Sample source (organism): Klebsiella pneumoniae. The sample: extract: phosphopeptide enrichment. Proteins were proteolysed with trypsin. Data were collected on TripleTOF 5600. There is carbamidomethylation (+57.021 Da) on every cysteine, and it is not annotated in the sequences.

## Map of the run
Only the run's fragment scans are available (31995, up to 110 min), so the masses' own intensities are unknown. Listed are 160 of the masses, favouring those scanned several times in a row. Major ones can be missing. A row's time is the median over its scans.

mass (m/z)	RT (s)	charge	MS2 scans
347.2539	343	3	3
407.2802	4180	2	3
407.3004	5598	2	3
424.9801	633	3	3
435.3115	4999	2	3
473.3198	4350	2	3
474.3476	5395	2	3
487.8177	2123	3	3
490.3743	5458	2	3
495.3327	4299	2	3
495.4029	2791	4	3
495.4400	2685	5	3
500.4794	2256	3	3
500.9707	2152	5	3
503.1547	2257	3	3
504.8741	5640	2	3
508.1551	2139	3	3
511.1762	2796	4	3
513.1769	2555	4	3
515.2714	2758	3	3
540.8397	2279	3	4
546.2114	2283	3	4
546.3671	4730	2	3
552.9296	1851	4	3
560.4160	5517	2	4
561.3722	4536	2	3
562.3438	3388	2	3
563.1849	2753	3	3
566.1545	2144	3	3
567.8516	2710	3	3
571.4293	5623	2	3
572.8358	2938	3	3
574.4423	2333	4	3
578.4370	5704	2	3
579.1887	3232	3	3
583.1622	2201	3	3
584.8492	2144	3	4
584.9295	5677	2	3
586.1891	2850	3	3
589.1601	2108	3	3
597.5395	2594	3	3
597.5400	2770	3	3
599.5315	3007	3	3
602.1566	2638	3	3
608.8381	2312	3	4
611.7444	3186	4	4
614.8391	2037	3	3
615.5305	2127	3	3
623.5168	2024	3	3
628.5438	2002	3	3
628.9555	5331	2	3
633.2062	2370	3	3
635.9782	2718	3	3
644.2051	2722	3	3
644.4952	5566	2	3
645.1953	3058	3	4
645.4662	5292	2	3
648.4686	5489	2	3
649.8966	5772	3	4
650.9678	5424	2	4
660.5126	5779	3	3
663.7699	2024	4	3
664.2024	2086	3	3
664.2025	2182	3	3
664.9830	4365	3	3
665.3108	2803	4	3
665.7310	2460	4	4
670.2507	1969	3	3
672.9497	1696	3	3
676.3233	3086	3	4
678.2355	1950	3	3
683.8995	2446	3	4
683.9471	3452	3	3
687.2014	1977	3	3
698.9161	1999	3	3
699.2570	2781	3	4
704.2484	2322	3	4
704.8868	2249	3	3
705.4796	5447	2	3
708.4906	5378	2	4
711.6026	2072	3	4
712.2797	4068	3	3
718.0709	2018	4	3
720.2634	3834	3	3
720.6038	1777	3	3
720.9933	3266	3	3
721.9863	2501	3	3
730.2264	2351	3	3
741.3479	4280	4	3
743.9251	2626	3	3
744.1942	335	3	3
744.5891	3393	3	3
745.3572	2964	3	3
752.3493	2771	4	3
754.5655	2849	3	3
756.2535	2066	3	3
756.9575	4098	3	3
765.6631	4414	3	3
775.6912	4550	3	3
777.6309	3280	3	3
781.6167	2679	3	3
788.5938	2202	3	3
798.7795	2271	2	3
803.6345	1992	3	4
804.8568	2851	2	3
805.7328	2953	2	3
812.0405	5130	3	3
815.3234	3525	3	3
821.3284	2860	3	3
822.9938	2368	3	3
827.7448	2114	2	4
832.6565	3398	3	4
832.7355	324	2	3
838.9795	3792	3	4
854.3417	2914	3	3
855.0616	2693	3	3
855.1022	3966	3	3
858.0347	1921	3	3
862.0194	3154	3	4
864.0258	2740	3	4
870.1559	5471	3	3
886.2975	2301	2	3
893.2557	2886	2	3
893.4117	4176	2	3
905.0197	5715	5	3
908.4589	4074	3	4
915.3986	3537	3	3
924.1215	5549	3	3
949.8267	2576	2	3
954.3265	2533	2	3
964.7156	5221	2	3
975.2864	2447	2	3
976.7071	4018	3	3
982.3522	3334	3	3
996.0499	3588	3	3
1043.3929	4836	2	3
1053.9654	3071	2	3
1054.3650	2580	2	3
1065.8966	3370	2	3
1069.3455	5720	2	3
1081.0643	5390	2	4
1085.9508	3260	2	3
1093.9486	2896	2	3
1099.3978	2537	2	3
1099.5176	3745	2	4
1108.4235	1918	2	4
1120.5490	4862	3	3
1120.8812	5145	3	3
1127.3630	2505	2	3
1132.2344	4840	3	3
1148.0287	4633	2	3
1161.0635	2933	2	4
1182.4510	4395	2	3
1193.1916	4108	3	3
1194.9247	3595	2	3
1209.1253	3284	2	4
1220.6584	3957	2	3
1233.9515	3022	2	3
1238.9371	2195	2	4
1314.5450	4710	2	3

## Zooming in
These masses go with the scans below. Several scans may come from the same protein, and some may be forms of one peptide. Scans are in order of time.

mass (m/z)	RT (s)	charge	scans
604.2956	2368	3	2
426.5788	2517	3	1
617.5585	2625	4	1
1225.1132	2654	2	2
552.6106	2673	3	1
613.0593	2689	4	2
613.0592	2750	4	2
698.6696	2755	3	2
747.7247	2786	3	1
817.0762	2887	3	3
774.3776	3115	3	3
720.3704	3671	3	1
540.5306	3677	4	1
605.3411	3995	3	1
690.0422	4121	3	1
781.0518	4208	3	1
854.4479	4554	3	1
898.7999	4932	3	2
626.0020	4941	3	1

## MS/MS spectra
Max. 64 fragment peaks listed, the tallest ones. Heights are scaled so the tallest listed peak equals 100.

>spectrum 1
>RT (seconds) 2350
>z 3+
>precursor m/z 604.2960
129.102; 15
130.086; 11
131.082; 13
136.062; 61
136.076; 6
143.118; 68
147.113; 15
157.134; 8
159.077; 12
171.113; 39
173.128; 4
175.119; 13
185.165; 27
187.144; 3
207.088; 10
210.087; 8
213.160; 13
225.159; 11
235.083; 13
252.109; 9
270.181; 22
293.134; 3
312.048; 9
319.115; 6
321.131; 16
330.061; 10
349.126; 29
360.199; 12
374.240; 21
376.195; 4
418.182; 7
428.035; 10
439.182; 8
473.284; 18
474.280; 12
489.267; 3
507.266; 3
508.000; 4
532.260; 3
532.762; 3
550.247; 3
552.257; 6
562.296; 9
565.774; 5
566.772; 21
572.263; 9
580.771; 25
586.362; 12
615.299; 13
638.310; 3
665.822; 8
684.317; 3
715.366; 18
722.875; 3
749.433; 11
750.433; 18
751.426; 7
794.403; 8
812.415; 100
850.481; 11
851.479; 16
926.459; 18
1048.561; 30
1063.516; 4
Fragment annotation: [(147.113, "y1"), (374.240, "y4"), (489.267, "y5"), (715.366, "y7"), (812.415, "y8"), (926.459, "y9"), (1063.516, "y10"), (532.260, "y10(2+)"), (171.113, "b2"), (270.181, "b3"), (129.102, "y1-H2O"), (130.086, "y1-NH3"), (794.403, "y8-H2O"), (566.772, "y11-H3PO4(2+)"), (615.299, "y12-H3PO4(2+)"), (665.822, "y13-H3PO4(2+)"), (143.118, "a2"), (185.165, "int IV-CO"), (213.160, "int IV"), (252.109, "int HN"), (439.182, "int PPED"), (532.762, "y10(2+) iso1")]
Putative peptide: GIVITPS[+79.9663]HNPPEDGGIK
Assignment confidence: 0.95
Protein: Phosphoglucomutase (pgm, A0A332H176)

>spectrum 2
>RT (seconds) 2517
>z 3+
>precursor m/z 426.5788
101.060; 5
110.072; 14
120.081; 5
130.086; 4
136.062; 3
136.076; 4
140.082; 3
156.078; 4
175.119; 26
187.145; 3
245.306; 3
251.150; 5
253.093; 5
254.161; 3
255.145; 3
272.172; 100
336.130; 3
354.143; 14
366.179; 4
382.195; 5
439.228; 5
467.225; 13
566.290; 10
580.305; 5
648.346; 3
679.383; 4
Fragment annotation: [(175.119, "y1"), (272.172, "y2"), (467.225, "b4"), (580.305, "b5"), (679.383, "b6"), (254.161, "y2-H2O"), (255.145, "y2-NH3"), (187.145, "a2"), (439.228, "a4"), (251.150, "int HL"), (253.093, "int DH"), (336.130, "int TDH-H2O"), (354.143, "int TDH"), (366.179, "int DHL"), (110.072, "Imm-H")]
Putative peptide: ITDHLVVIDPR
Assignment confidence: 0.99
Protein: SIS domain-containing protein (ETE82_15245, A0A483FSH7)

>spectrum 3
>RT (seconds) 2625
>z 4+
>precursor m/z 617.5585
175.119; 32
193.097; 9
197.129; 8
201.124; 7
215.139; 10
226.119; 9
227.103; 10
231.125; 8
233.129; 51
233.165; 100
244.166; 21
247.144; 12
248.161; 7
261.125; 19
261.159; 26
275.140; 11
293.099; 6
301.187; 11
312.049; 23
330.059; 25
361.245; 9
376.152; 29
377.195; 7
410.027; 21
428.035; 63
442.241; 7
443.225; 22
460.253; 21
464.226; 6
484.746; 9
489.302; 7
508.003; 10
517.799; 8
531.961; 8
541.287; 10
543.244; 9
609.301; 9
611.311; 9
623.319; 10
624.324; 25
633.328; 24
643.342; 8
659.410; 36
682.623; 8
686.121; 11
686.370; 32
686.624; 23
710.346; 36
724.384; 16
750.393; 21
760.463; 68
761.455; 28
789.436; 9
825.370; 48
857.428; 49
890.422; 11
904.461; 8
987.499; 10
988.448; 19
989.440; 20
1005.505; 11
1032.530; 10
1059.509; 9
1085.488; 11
Fragment annotation: [(460.253, "y4"), (623.319, "y5"), (710.346, "y6"), (825.370, "y7"), (988.448, "y8"), (1085.488, "y9"), (543.244, "y9(2+)"), (261.159, "b2"), (484.746, "b8(2+)"), (541.287, "b9(2+)"), (201.124, "y2-NH3"), (442.241, "y4-H2O"), (443.225, "y4-NH3"), (987.499, "y17-NH3(2+)"), (724.384, "b6-H2O"), (633.328, "b11-H2O(2+)"), (1059.509, "b18-H2O(2+)"), (233.165, "a2"), (376.152, "int PYD")]
Putative peptide: FITDKHPEITTVPYDSYQNAK
Assignment confidence: 0.90
Protein: Arginine ABC transporter substrate-binding protein (artI, A0AB74GRN7)

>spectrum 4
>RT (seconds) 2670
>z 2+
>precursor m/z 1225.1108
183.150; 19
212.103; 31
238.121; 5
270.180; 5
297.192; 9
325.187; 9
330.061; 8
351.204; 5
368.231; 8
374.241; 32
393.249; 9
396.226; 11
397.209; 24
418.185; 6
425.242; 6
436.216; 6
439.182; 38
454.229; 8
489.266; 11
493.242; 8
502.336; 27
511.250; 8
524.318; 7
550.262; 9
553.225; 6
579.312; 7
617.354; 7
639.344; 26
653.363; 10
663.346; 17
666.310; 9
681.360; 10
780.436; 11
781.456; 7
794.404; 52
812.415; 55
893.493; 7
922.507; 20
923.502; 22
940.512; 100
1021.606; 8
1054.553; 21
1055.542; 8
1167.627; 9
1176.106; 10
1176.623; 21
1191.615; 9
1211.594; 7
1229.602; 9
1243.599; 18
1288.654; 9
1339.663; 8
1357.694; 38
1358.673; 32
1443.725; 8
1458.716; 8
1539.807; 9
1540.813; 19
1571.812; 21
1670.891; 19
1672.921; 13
Fragment annotation: no ion series assigned
Putative peptide: no confident match

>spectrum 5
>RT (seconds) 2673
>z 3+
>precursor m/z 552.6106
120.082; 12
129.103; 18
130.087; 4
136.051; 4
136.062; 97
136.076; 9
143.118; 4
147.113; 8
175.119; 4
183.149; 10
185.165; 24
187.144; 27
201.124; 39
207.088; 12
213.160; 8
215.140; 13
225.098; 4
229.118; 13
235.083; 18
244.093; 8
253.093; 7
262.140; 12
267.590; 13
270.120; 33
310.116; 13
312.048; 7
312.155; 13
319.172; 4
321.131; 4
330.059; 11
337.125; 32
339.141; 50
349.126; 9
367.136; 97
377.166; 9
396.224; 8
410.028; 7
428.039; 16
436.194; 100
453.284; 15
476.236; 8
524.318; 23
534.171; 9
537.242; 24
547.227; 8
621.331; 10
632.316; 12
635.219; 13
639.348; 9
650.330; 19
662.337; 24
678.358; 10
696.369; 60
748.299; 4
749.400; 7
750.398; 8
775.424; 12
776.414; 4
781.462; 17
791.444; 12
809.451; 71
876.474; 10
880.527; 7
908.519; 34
Fragment annotation: [(270.120, "y2"), (534.171, "y4"), (267.590, "y4(2+)"), (635.219, "y5"), (748.299, "y6"), (453.284, "b5"), (524.318, "b6"), (639.348, "b7"), (696.369, "b8"), (809.451, "b9"), (908.519, "b10"), (253.093, "y2-NH3"), (339.141, "y3-H3PO4"), (436.194, "y4-H3PO4"), (537.242, "y5-H3PO4"), (650.330, "y6-H3PO4"), (749.400, "y7-H3PO4"), (621.331, "b7-H2O"), (678.358, "b8-H2O"), (791.444, "b9-H2O"), (396.224, "b9-H2O(2+)"), (781.462, "a9"), (880.527, "a10"), (185.165, "int IV-CO"), (187.144, "int IT-CO"), (213.160, "int IV"), (215.140, "int IT"), (244.093, "int ADG")]
Putative peptide: KGGPLADGIVITPS[+79.9663]HN
Assignment confidence: 0.99
Protein: Phosphoglucomutase (pgm, A0A332H176)

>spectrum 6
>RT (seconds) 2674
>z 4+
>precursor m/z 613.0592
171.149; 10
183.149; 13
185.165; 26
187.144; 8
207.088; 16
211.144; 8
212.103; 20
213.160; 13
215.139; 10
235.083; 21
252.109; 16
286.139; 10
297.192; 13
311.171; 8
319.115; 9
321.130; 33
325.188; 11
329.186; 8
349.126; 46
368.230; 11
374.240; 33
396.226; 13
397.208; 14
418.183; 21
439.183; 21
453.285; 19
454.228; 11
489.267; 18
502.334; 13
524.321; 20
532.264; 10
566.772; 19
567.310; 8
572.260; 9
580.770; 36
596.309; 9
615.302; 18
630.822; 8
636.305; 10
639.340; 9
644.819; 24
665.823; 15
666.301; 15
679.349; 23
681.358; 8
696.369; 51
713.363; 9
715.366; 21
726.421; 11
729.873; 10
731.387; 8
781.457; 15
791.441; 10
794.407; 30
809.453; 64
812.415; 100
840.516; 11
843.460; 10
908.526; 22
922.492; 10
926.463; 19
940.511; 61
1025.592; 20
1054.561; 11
Relative to scan 1, the neutral mass is about 638.34 Da heavier. Shared peaks include scan 1's y4, y5, y7, y8, y9 and y10(2+). Moved by the same mass: that scan's b2 to 809.453 (b9 here), b3 to 908.526 (b10 here).
Fragment annotation: [(374.240, "y4"), (489.267, "y5"), (715.366, "y7"), (812.415, "y8"), (926.463, "y9"), (532.264, "y10(2+)"), (453.285, "b5"), (524.321, "b6"), (639.340, "b7"), (696.369, "b8"), (809.453, "b9"), (908.526, "b10"), (794.407, "y8-H2O"), (566.772, "y11-H3PO4(2+)"), (615.302, "y12-H3PO4(2+)"), (665.823, "y13-H3PO4(2+)"), (311.171, "b7-H2O(2+)"), (679.349, "b8-NH3"), (791.441, "b9-H2O"), (396.226, "b9-H2O(2+)"), (781.457, "a9"), (183.149, "int PL-CO"), (185.165, "int IV-CO"), (187.144, "int IT-CO"), (211.144, "int PL"), (212.103, "int NP"), (213.160, "int IV"), (215.139, "int IT"), (252.109, "int HN"), (286.139, "int DGI"), (325.188, "int GGPL"), (397.208, "int PLAD"), (439.183, "int PPED"), (454.228, "int PLADG")]
Putative peptide: KGGPLADGIVITPS[+79.9663]HNPPEDGGIK
Assignment confidence: 0.90
Next best: KGGPLADGIVIT[+79.9663]PSHNPPEDGGIK (0.05)
The site of the modification is ambiguous.
Protein: Phosphoglucomutase (pgm, A0A332H176)

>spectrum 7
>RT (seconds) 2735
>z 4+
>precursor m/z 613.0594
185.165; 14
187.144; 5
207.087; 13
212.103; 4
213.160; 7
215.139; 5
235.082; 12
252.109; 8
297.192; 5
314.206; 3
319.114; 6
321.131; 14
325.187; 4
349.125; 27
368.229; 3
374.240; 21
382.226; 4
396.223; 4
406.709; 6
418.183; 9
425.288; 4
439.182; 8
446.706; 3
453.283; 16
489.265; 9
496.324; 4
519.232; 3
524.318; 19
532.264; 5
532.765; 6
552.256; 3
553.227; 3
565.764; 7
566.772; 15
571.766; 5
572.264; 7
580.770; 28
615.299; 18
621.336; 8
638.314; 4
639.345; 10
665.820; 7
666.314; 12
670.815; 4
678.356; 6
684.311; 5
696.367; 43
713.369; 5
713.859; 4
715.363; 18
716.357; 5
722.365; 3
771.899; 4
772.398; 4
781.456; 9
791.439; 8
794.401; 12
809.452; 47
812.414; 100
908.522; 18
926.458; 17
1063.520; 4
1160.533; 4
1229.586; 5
The same precursor as scan 6. Recurring here: scan 6's b9, b10, y4, y5, y7, y8, y9 and y10(2+).
Fragment annotation: [(374.240, "y4"), (489.265, "y5"), (715.363, "y7"), (812.414, "y8"), (406.709, "y8(2+)"), (926.458, "y9"), (1063.520, "y10"), (532.264, "y10(2+)"), (666.314, "y19(3+)"), (453.283, "b5"), (524.318, "b6"), (639.345, "b7"), (696.367, "b8"), (809.452, "b9"), (908.522, "b10"), (794.401, "y8-H2O"), (566.772, "y11-H3PO4(2+)"), (1229.586, "y12-H3PO4"), (615.299, "y12-H3PO4(2+)"), (665.820, "y13-H3PO4(2+)"), (722.365, "y14-H3PO4(2+)"), (771.899, "y15-H3PO4(2+)"), (621.336, "b7-H2O"), (678.356, "b8-H2O"), (791.439, "b9-H2O"), (396.223, "b9-H2O(2+)"), (425.288, "a5"), (496.324, "a6"), (781.456, "a9"), (185.165, "int IV-CO"), (187.144, "int IT-CO"), (212.103, "int NP"), (213.160, "int IV"), (215.139, "int IT"), (252.109, "int HN"), (314.206, "int VIT"), (325.187, "int GGPL"), (439.182, "int PPED"), (553.227, "int PPEDGG"), (532.765, "y10(2+) iso1"), (772.398, "y15-H3PO4(2+) iso1")]
Putative peptide: KGGPLADGIVITPS[+79.9663]HNPPEDGGIK
Assignment confidence: 0.85
Next best: KGGPLADGIVIT[+79.9663]PSHNPPEDGGIK (0.10)
The site of the modification is ambiguous.
Protein: Phosphoglucomutase (pgm, A0A332H176)

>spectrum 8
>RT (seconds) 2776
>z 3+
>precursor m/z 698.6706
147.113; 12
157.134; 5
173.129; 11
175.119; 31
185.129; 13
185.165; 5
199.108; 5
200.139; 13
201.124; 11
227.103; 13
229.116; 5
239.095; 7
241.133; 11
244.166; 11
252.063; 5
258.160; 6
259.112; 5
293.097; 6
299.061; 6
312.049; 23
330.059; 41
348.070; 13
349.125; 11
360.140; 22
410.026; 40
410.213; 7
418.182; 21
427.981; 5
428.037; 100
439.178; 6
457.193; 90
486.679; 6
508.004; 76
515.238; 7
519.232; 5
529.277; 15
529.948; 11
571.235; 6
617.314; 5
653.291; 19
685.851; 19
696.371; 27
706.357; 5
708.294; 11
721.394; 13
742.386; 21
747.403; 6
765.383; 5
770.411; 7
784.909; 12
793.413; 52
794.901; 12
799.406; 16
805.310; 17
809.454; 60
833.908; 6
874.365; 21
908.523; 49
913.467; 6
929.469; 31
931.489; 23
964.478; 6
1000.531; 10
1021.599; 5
Against scan 6, this peptide measures about 355.22 Da lighter. Shared peaks include scan 6's b8, b9 and b10. Shifted by that mass: that scan's y7 to 360.140 (y3 here), y8 to 457.193 (y4 here), y9 to 571.235 (y5 here).
Fragment annotation: [(360.140, "y3"), (457.193, "y4"), (571.235, "y5"), (708.294, "y6"), (696.371, "b8"), (809.454, "b9"), (908.523, "b10"), (1021.599, "b11"), (439.178, "y4-H2O"), (874.365, "y8-H2O"), (770.411, "b16-H3PO4(2+)")]
Putative peptide: KGGPLADGIVIT[+79.9663]PSHNPPED
Assignment confidence: 0.60
Next best: KGGPLADGIVITPS[+79.9663]HNPPED (0.30)
The site of the modification is ambiguous.
Protein: Phosphoglucomutase (pgm, A0A332H176)

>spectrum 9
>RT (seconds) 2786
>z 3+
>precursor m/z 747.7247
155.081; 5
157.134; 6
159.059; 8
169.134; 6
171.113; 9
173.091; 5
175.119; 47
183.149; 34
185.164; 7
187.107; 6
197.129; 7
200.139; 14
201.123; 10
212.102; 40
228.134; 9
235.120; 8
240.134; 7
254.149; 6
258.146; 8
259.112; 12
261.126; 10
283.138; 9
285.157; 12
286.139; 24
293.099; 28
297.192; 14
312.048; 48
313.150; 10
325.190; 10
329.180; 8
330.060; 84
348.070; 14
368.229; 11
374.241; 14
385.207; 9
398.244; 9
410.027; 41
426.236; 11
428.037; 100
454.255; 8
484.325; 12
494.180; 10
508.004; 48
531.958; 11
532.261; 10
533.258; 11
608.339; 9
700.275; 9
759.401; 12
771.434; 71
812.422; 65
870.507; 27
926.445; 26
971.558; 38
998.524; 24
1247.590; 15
Against scan 6, this peptide measures about 208.06 Da lighter. Recurring here: that scan's y4, y8, y9 and y10(2+).
Fragment annotation: [(374.241, "y4"), (812.422, "y8"), (926.445, "y9"), (532.261, "y10(2+)"), (1247.590, "y12"), (212.102, "b3"), (325.190, "b4"), (297.192, "a4")]
Putative peptide: GGPLADGIVITPSHNPPEDGGIK
Assignment confidence: 0.90
Protein: Phosphoglucomutase (pgm, A0A332H176)

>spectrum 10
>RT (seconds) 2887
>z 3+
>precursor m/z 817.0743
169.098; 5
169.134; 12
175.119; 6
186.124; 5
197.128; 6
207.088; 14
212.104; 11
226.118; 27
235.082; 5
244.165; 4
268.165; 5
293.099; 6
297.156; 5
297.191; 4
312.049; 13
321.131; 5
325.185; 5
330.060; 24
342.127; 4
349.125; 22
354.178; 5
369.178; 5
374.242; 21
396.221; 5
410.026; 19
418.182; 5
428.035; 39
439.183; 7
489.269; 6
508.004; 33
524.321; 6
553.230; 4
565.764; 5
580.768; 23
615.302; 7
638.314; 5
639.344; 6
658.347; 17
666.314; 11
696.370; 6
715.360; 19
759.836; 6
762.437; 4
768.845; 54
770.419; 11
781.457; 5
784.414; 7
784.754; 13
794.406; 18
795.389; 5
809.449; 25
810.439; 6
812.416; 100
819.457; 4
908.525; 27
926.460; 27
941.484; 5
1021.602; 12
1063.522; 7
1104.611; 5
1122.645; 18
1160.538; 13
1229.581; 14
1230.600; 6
The same neutral mass as scan 6, at another charge, but 4 min later. Shared peaks include scan 6's b8, b9, b10, y4, y5, y7, y8 and y9.
Fragment annotation: [(374.242, "y4"), (489.269, "y5"), (715.360, "y7"), (812.416, "y8"), (926.460, "y9"), (1063.522, "y10"), (186.124, "b2"), (524.321, "b6"), (639.344, "b7"), (696.370, "b8"), (809.449, "b9"), (908.525, "b10"), (1021.602, "b11"), (1122.645, "b12"), (794.406, "y8-H2O"), (795.389, "y8-NH3"), (1229.581, "y12-H3PO4"), (615.302, "y12-H3PO4(2+)"), (169.098, "b2-NH3"), (226.118, "b3-NH3"), (396.221, "b9-H2O(2+)"), (770.419, "b16-H3PO4(2+)"), (781.457, "a9"), (784.414, "precursor-H3PO4(3+)"), (212.104, "int NP"), (268.165, "int GPL"), (325.185, "int GGPL"), (439.183, "int PPED"), (553.230, "int PPEDGG"), (784.754, "precursor-H3PO4(3+) iso1")]
Putative peptide: KGGPLADGIVITPS[+79.9663]HNPPEDGGIK
Assignment confidence: 0.99
Protein: Phosphoglucomutase (pgm, A0A332H176)

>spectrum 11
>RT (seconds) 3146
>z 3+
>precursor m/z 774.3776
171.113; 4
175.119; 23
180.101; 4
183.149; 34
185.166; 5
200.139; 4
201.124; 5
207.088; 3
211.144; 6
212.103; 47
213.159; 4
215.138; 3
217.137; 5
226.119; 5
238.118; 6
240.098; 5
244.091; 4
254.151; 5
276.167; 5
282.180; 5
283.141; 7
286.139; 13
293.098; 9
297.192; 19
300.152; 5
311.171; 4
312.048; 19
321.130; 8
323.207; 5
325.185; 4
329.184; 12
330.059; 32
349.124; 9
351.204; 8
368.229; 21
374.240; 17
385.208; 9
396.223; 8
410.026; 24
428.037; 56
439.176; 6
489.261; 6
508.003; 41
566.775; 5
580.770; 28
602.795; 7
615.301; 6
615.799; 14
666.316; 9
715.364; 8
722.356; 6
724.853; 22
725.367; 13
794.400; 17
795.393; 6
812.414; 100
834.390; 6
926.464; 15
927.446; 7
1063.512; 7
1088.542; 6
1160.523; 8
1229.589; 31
Compared with scan 9, the neutral mass is about 79.96 Da heavier. Recurring here: that scan's b3, b4, y4, y8 and y9.
Fragment annotation: [(374.240, "y4"), (489.261, "y5"), (715.364, "y7"), (812.414, "y8"), (926.464, "y9"), (1063.512, "y10"), (212.103, "b3"), (325.185, "b4"), (396.223, "b5"), (794.400, "y8-H2O"), (795.393, "y8-NH3"), (566.775, "y11-H3PO4(2+)"), (1229.589, "y12-H3PO4"), (615.301, "y12-H3PO4(2+)"), (722.356, "y14-H3PO4(2+)"), (297.192, "a4"), (368.229, "a5"), (244.091, "int ADG"), (282.180, "int PLA"), (286.139, "int DGI"), (300.152, "int LAD"), (385.208, "int DGIV")]
Putative peptide: GGPLADGIVITPS[+79.9663]HNPPEDGGIK
Assignment confidence: 0.95
Protein: Phosphoglucomutase (pgm, A0A332H176)

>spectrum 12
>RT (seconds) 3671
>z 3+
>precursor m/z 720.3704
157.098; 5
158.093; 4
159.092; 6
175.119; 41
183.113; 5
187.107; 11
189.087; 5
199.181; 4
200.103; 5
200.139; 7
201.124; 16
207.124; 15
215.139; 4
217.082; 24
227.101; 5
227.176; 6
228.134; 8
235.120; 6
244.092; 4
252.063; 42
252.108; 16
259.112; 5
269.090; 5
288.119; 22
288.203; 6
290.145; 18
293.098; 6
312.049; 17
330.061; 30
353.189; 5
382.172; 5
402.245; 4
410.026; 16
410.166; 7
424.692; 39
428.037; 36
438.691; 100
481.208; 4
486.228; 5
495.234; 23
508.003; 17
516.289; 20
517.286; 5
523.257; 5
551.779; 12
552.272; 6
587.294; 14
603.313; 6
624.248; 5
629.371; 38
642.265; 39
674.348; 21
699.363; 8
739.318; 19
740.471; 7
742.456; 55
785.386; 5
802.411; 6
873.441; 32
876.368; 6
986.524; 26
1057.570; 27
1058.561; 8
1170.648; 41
Fragment annotation: [(175.119, "y1"), (290.145, "y2"), (603.313, "y5"), (674.348, "y6"), (802.411, "y7"), (873.441, "y8"), (986.524, "y9"), (1057.570, "y10"), (1170.648, "y11"), (252.108, "b2"), (642.265, "b5"), (739.318, "b6"), (876.368, "b7"), (438.691, "b7(2+)"), (495.234, "b8(2+)"), (551.779, "b9(2+)"), (587.294, "b10(2+)"), (158.093, "y1-NH3"), (785.386, "y7-NH3"), (624.248, "b5-H2O"), (486.228, "b8-H2O(2+)"), (199.181, "int IL-CO"), (200.103, "int AQ"), (207.124, "int PH-CO"), (227.101, "int EP"), (227.176, "int IL"), (235.120, "int PH"), (244.092, "int NE")]
Putative peptide: HNFNEPHILAIAQAIAEDR
Assignment confidence: 0.99
Protein: Phosphoglucomutase (pgm, A0A332H176)

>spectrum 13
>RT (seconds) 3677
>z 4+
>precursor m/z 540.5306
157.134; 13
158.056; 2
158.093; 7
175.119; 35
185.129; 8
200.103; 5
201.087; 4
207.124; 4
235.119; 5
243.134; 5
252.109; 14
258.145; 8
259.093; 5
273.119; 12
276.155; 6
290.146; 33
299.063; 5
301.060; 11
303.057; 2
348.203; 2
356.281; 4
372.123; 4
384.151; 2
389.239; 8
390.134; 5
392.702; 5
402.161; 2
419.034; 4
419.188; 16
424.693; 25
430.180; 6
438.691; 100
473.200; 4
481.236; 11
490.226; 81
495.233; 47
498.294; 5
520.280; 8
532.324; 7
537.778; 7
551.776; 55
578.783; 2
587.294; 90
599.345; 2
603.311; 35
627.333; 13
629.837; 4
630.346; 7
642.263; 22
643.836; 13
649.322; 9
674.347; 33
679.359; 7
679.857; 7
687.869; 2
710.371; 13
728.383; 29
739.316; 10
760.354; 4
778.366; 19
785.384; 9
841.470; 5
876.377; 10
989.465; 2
The same neutral mass as scan 12, at another charge and at about the same time. Shared peaks include that scan's b7(2+), b8(2+), b9(2+), b10(2+), y1, y2, y5 and y6.
Fragment annotation: [(175.119, "y1"), (290.146, "y2"), (419.188, "y3"), (490.226, "y4"), (603.311, "y5"), (674.347, "y6"), (252.109, "b2"), (642.263, "b5"), (739.316, "b6"), (876.377, "b7"), (438.691, "b7(2+)"), (989.465, "b8"), (495.233, "b8(2+)"), (551.776, "b9(2+)"), (587.294, "b10(2+)"), (643.836, "b11(2+)"), (679.359, "b12(2+)"), (158.093, "y1-NH3"), (273.119, "y2-NH3"), (402.161, "y3-NH3"), (473.200, "y4-NH3"), (785.384, "y7-NH3"), (392.702, "y7-H2O(2+)"), (520.280, "y10-H2O(2+)"), (430.180, "b7-NH3(2+)"), (578.783, "b10-NH3(2+)"), (157.134, "int LA-CO"), (185.129, "int LA"), (200.103, "int AQ"), (201.087, "int AE"), (207.124, "int PH-CO"), (235.119, "int PH"), (348.203, "int PHI"), (532.324, "int PHILA"), (679.857, "b12(2+) iso1")]
Putative peptide: HNFNEPHILAIAQAIAEDR
Assignment confidence: 0.99
Protein: Phosphoglucomutase (pgm, A0A332H176)

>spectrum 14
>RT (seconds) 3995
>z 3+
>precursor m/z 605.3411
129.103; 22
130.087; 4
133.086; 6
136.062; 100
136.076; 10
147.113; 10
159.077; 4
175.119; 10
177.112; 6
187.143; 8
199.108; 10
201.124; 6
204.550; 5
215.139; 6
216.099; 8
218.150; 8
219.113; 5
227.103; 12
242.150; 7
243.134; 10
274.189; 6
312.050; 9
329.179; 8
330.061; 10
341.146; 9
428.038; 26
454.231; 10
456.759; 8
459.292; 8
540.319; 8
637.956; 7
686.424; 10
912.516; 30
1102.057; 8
Fragment annotation: [(147.113, "y1"), (218.150, "y2"), (459.292, "y4"), (686.424, "y6"), (912.516, "y8"), (456.759, "y8(2+)"), (219.113, "b2"), (129.103, "y1-H2O"), (130.087, "y1-NH3"), (201.124, "y2-NH3"), (329.179, "y3-NH3"), (341.146, "int PEN"), (454.231, "int LPEN")]
Putative peptide: FASQLELLPENLLQAK
Assignment confidence: 0.45
Next best: FASQIELLPENLLQAK (0.45)
Leucine and isoleucine cannot be told apart here.
Protein: SIS domain-containing protein (ETE82_15245, A0A483FSH7)

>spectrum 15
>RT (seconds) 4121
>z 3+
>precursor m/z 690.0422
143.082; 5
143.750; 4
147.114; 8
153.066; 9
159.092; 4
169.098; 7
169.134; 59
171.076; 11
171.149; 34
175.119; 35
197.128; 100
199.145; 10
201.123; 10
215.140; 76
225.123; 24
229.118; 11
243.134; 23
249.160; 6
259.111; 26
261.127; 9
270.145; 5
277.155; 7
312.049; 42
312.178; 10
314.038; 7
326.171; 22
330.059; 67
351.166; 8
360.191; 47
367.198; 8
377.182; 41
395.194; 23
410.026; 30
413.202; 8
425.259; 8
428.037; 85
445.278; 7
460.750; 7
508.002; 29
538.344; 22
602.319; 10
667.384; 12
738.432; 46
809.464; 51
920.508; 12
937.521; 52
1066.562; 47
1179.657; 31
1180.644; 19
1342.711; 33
Fragment annotation: [(175.119, "y1"), (312.178, "y2"), (425.259, "y3"), (538.344, "y4"), (667.384, "y5"), (738.432, "y6"), (809.464, "y7"), (937.521, "y8"), (1066.562, "y9"), (1179.657, "y10"), (1342.711, "y11"), (243.134, "b2"), (460.750, "y8-NH3(2+)"), (225.123, "b2-H2O"), (326.171, "b3-H2O"), (413.202, "b4-H2O"), (215.140, "a2"), (143.082, "int AA"), (169.134, "int VP-CO"), (197.128, "int VP"), (249.160, "int YL-CO"), (277.155, "int YL"), (360.191, "int PVY"), (602.319, "int PVYLE")]
Putative peptide: ELTSVPVYLEQAAELIHR
Assignment confidence: 0.99
Protein: SIS domain-containing protein (ETE82_15245, A0A483FSH7)

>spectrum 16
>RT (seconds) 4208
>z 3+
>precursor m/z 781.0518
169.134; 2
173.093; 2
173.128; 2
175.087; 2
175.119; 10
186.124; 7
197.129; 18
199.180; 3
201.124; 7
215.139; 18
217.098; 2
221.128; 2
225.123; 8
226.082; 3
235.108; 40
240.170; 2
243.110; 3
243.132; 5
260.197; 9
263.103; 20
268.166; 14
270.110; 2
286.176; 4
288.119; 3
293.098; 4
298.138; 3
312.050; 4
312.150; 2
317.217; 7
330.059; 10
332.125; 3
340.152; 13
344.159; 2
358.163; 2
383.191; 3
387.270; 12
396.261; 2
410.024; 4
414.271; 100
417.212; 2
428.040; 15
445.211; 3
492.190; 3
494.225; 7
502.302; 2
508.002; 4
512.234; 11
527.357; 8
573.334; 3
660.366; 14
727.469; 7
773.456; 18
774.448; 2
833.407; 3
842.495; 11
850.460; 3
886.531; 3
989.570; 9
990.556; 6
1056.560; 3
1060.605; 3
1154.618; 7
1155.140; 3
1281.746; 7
Fragment annotation: [(260.197, "y2"), (317.217, "y3"), (414.271, "y4"), (527.357, "y5"), (727.469, "y7"), (842.495, "y8"), (989.570, "y9"), (1060.605, "y10"), (243.132, "b2"), (358.163, "b3"), (396.261, "y4-H2O"), (225.123, "b2-H2O"), (340.152, "b3-H2O"), (512.234, "b5-H2O"), (215.139, "a2"), (173.093, "int AT"), (173.128, "int SL-CO"), (201.124, "int SL"), (235.108, "int FD-CO"), (243.110, "int NQ"), (263.103, "int FD"), (268.166, "int IPG"), (270.110, "int DAT-H2O"), (288.119, "int DAT"), (344.159, "int TNQ")]
Putative peptide: EIDATCTFTNQAFDSLIPGLK
Assignment confidence: 0.99
Protein: Arginine ABC transporter substrate-binding protein (artI, A0AB74GRN7)

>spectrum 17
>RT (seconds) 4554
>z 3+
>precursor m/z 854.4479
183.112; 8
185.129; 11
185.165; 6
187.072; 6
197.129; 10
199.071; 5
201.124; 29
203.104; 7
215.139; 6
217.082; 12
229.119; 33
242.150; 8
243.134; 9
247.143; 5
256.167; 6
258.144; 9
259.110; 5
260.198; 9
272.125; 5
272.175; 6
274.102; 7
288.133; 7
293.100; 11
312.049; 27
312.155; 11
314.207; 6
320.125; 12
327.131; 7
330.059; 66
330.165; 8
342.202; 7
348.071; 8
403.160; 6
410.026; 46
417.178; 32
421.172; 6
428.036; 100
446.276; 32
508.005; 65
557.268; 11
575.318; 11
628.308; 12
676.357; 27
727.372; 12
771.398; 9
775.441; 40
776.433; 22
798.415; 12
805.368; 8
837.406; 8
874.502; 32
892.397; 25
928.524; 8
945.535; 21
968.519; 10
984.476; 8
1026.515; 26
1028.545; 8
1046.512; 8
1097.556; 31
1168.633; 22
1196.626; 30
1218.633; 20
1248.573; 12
Fragment annotation: [(260.198, "y2"), (446.276, "y3"), (575.318, "y4"), (676.357, "y5"), (775.441, "y6"), (874.502, "y7"), (945.535, "y8"), (1218.633, "y11"), (229.119, "b2"), (342.202, "b3"), (798.415, "b7"), (1026.515, "b9"), (1097.556, "b10"), (1196.626, "b11"), (928.524, "y8-NH3"), (201.124, "a2"), (314.207, "a3"), (1168.633, "a11"), (274.102, "int GDT"), (312.155, "int VTE-H2O"), (320.125, "int FGD"), (330.165, "int VTE"), (417.178, "int TEW"), (421.172, "int FGDT")]
Putative peptide: LDLQN[+0.9840]GRIDAVFGDTAVVTEWLK
Assignment confidence: 0.95
Protein: Arginine ABC transporter substrate-binding protein (artI, A0AB74GRN7)

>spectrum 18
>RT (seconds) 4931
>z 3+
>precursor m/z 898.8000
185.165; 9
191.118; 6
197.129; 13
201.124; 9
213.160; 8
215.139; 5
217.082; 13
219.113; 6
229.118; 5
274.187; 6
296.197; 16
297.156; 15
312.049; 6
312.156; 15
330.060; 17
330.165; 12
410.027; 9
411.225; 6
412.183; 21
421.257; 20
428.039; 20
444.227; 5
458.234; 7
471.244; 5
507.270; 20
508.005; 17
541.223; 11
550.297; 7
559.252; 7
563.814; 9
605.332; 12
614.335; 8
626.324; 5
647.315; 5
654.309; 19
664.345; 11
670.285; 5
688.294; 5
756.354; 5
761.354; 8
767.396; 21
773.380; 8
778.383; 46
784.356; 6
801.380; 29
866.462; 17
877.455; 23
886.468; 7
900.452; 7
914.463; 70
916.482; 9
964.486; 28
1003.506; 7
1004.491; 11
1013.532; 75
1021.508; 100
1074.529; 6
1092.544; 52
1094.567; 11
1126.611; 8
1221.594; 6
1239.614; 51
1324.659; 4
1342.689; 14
Fragment annotation: [(274.187, "y2"), (421.257, "y3"), (550.297, "y4"), (664.345, "y5"), (778.383, "y6"), (877.455, "y7"), (964.486, "y8"), (1021.508, "y9"), (1092.544, "y10"), (1239.614, "y11"), (444.227, "b4"), (559.252, "b5"), (688.294, "b6"), (801.380, "b7"), (914.463, "b8"), (1013.532, "b9"), (1126.611, "b10"), (1342.689, "b12"), (647.315, "y5-NH3"), (761.354, "y6-NH3"), (1003.506, "y9-H2O"), (1004.491, "y9-NH3"), (1074.529, "y10-H2O"), (1221.594, "y11-H2O"), (670.285, "b6-H2O"), (784.356, "b7-NH3"), (773.380, "a7"), (886.468, "a8"), (185.165, "int IV-CO"), (191.118, "int FA-CO"), (197.129, "int IT-H2O"), (201.124, "int DI-CO"), (213.160, "int IV"), (215.139, "int IT"), (217.082, "int TD"), (219.113, "int FA"), (229.118, "int DI"), (297.156, "int PAQ"), (312.156, "int ITD-H2O"), (330.165, "int ITD"), (412.183, "int PAQD"), (471.244, "int DELI"), (541.223, "int PAQDE"), (654.309, "int PAQDEL")]
Putative peptide: FPAQDELIVITDIFAGSVNNEFVR
Assignment confidence: 0.99
Protein: PTS permease (KPN_04802, A6THW4)

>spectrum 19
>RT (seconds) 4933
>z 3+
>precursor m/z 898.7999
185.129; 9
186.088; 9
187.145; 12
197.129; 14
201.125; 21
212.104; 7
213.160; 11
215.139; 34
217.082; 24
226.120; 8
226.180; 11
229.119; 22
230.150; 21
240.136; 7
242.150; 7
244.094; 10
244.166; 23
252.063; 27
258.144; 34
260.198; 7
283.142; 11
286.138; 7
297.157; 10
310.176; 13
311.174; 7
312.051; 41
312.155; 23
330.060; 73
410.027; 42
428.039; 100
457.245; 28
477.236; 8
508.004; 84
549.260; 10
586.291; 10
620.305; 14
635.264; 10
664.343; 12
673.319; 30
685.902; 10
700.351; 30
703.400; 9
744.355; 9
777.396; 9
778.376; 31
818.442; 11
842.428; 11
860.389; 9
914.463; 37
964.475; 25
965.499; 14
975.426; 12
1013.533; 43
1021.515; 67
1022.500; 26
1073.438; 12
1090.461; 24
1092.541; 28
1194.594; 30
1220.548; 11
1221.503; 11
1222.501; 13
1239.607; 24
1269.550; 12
The same precursor as scan 18 and at about the same time. Shared peaks include that scan's b8, b9, y5, y6, y8, y9, y10 and y11.
Fragment annotation: [(664.343, "y5"), (778.376, "y6"), (964.475, "y8"), (1021.515, "y9"), (1092.541, "y10"), (1239.607, "y11"), (620.305, "y11(2+)"), (914.463, "b8"), (1013.533, "b9"), (297.157, "int PAQ"), (477.236, "int TDIF")]
Putative peptide: FPAQDELIVITDIFAGSVNNEFVR
Assignment confidence: 0.90
Protein: PTS permease (KPN_04802, A6THW4)

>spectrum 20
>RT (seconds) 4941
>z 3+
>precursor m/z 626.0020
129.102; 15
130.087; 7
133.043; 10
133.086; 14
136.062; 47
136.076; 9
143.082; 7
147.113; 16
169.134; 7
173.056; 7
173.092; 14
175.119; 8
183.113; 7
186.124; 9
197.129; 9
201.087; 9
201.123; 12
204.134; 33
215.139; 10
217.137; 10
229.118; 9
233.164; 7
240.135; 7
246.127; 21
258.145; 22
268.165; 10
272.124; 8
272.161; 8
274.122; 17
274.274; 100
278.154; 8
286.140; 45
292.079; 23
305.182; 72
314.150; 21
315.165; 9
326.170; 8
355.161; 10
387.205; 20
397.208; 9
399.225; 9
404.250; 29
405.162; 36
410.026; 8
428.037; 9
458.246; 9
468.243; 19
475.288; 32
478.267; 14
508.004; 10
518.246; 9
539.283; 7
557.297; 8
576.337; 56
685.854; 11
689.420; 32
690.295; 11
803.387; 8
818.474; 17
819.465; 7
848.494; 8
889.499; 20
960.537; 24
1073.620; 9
Fragment annotation: [(147.113, "y1"), (204.134, "y2"), (305.182, "y3"), (404.250, "y4"), (475.288, "y5"), (576.337, "y6"), (689.420, "y7"), (889.499, "y9"), (960.537, "y10"), (1073.620, "y11"), (173.056, "b2"), (286.140, "b3"), (399.225, "b4"), (690.295, "b6"), (803.387, "b7"), (129.102, "y1-H2O"), (130.087, "y1-NH3"), (186.124, "y2-H2O"), (258.145, "a3"), (143.082, "int AA"), (173.092, "int TA"), (183.113, "int VT-H2O"), (197.129, "int IT-H2O"), (201.087, "int AE"), (201.123, "int VT"), (215.139, "int IT"), (246.127, "int CL-CO"), (272.124, "int AAE"), (272.161, "int TAV"), (274.122, "int CL"), (292.079, "int MC"), (387.205, "int CLL"), (405.162, "int IMC"), (458.246, "int CLLA"), (518.246, "int IIMC"), (133.043, "Imm-C(cam)")]
Putative peptide: DGIIMCLLAAEITAVTGK
Assignment confidence: 0.99
Protein: Phosphoglucomutase (pgm, A0A332H176)

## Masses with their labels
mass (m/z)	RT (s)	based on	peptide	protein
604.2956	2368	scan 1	GIVITPS[+79.9663]HNPPEDGGIK	pgm
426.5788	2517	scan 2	ITDHLVVIDPR	SIS domain-containing protein (A0A483FSH7)
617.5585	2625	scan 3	FITDKHPEITTVPYDSYQNAK	artI
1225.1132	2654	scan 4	no label	-
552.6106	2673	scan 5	KGGPLADGIVITPS[+79.9663]HN	pgm
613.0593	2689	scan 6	KGGPLADGIVITPS[+79.9663]HNPPEDGGIK (site uncertain)	pgm
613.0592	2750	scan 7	KGGPLADGIVITPS[+79.9663]HNPPEDGGIK (site uncertain)	pgm
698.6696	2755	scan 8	KGGPLADGIVIT[+79.9663]PSHNPPED (site uncertain)	pgm
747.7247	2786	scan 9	GGPLADGIVITPSHNPPEDGGIK	pgm
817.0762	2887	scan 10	KGGPLADGIVITPS[+79.9663]HNPPEDGGIK	pgm
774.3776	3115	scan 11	GGPLADGIVITPS[+79.9663]HNPPEDGGIK	pgm
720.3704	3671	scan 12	HNFNEPHILAIAQAIAEDR	pgm
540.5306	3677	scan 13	HNFNEPHILAIAQAIAEDR	pgm
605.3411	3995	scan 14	FASQLELLPENLLQAK (I or L uncertain)	SIS domain-containing protein (A0A483FSH7)
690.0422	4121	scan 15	ELTSVPVYLEQAAELIHR	SIS domain-containing protein (A0A483FSH7)
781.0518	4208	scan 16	EIDATCTFTNQAFDSLIPGLK	artI
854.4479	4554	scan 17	LDLQN[+0.9840]GRIDAVFGDTAVVTEWLK	artI
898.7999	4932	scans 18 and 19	FPAQDELIVITDIFAGSVNNEFVR	PTS permease (A6THW4)
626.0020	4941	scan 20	DGIIMCLLAAEITAVTGK	pgm

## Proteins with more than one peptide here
- Scans 1, 5, 6, 7, 8, 9, 10, 11, 12, 13 and 20: 7 peptides of Phosphoglucomutase (pgm, A0A332H176). These scans cover residues 54-72, 133-156 and 410-427 of its 546 residues.
- Scans 2, 14 and 15: 3 peptides of SIS domain-containing protein (ETE82_15245, A0A483FSH7). These scans cover residues 66-83, 174-189 and 282-292 of its 343 residues.
- Scans 3, 16 and 17: 3 peptides of Arginine ABC transporter substrate-binding protein (artI, A0AB74GRN7). These scans cover residues 64-84 and 147-190 of its 250 residues.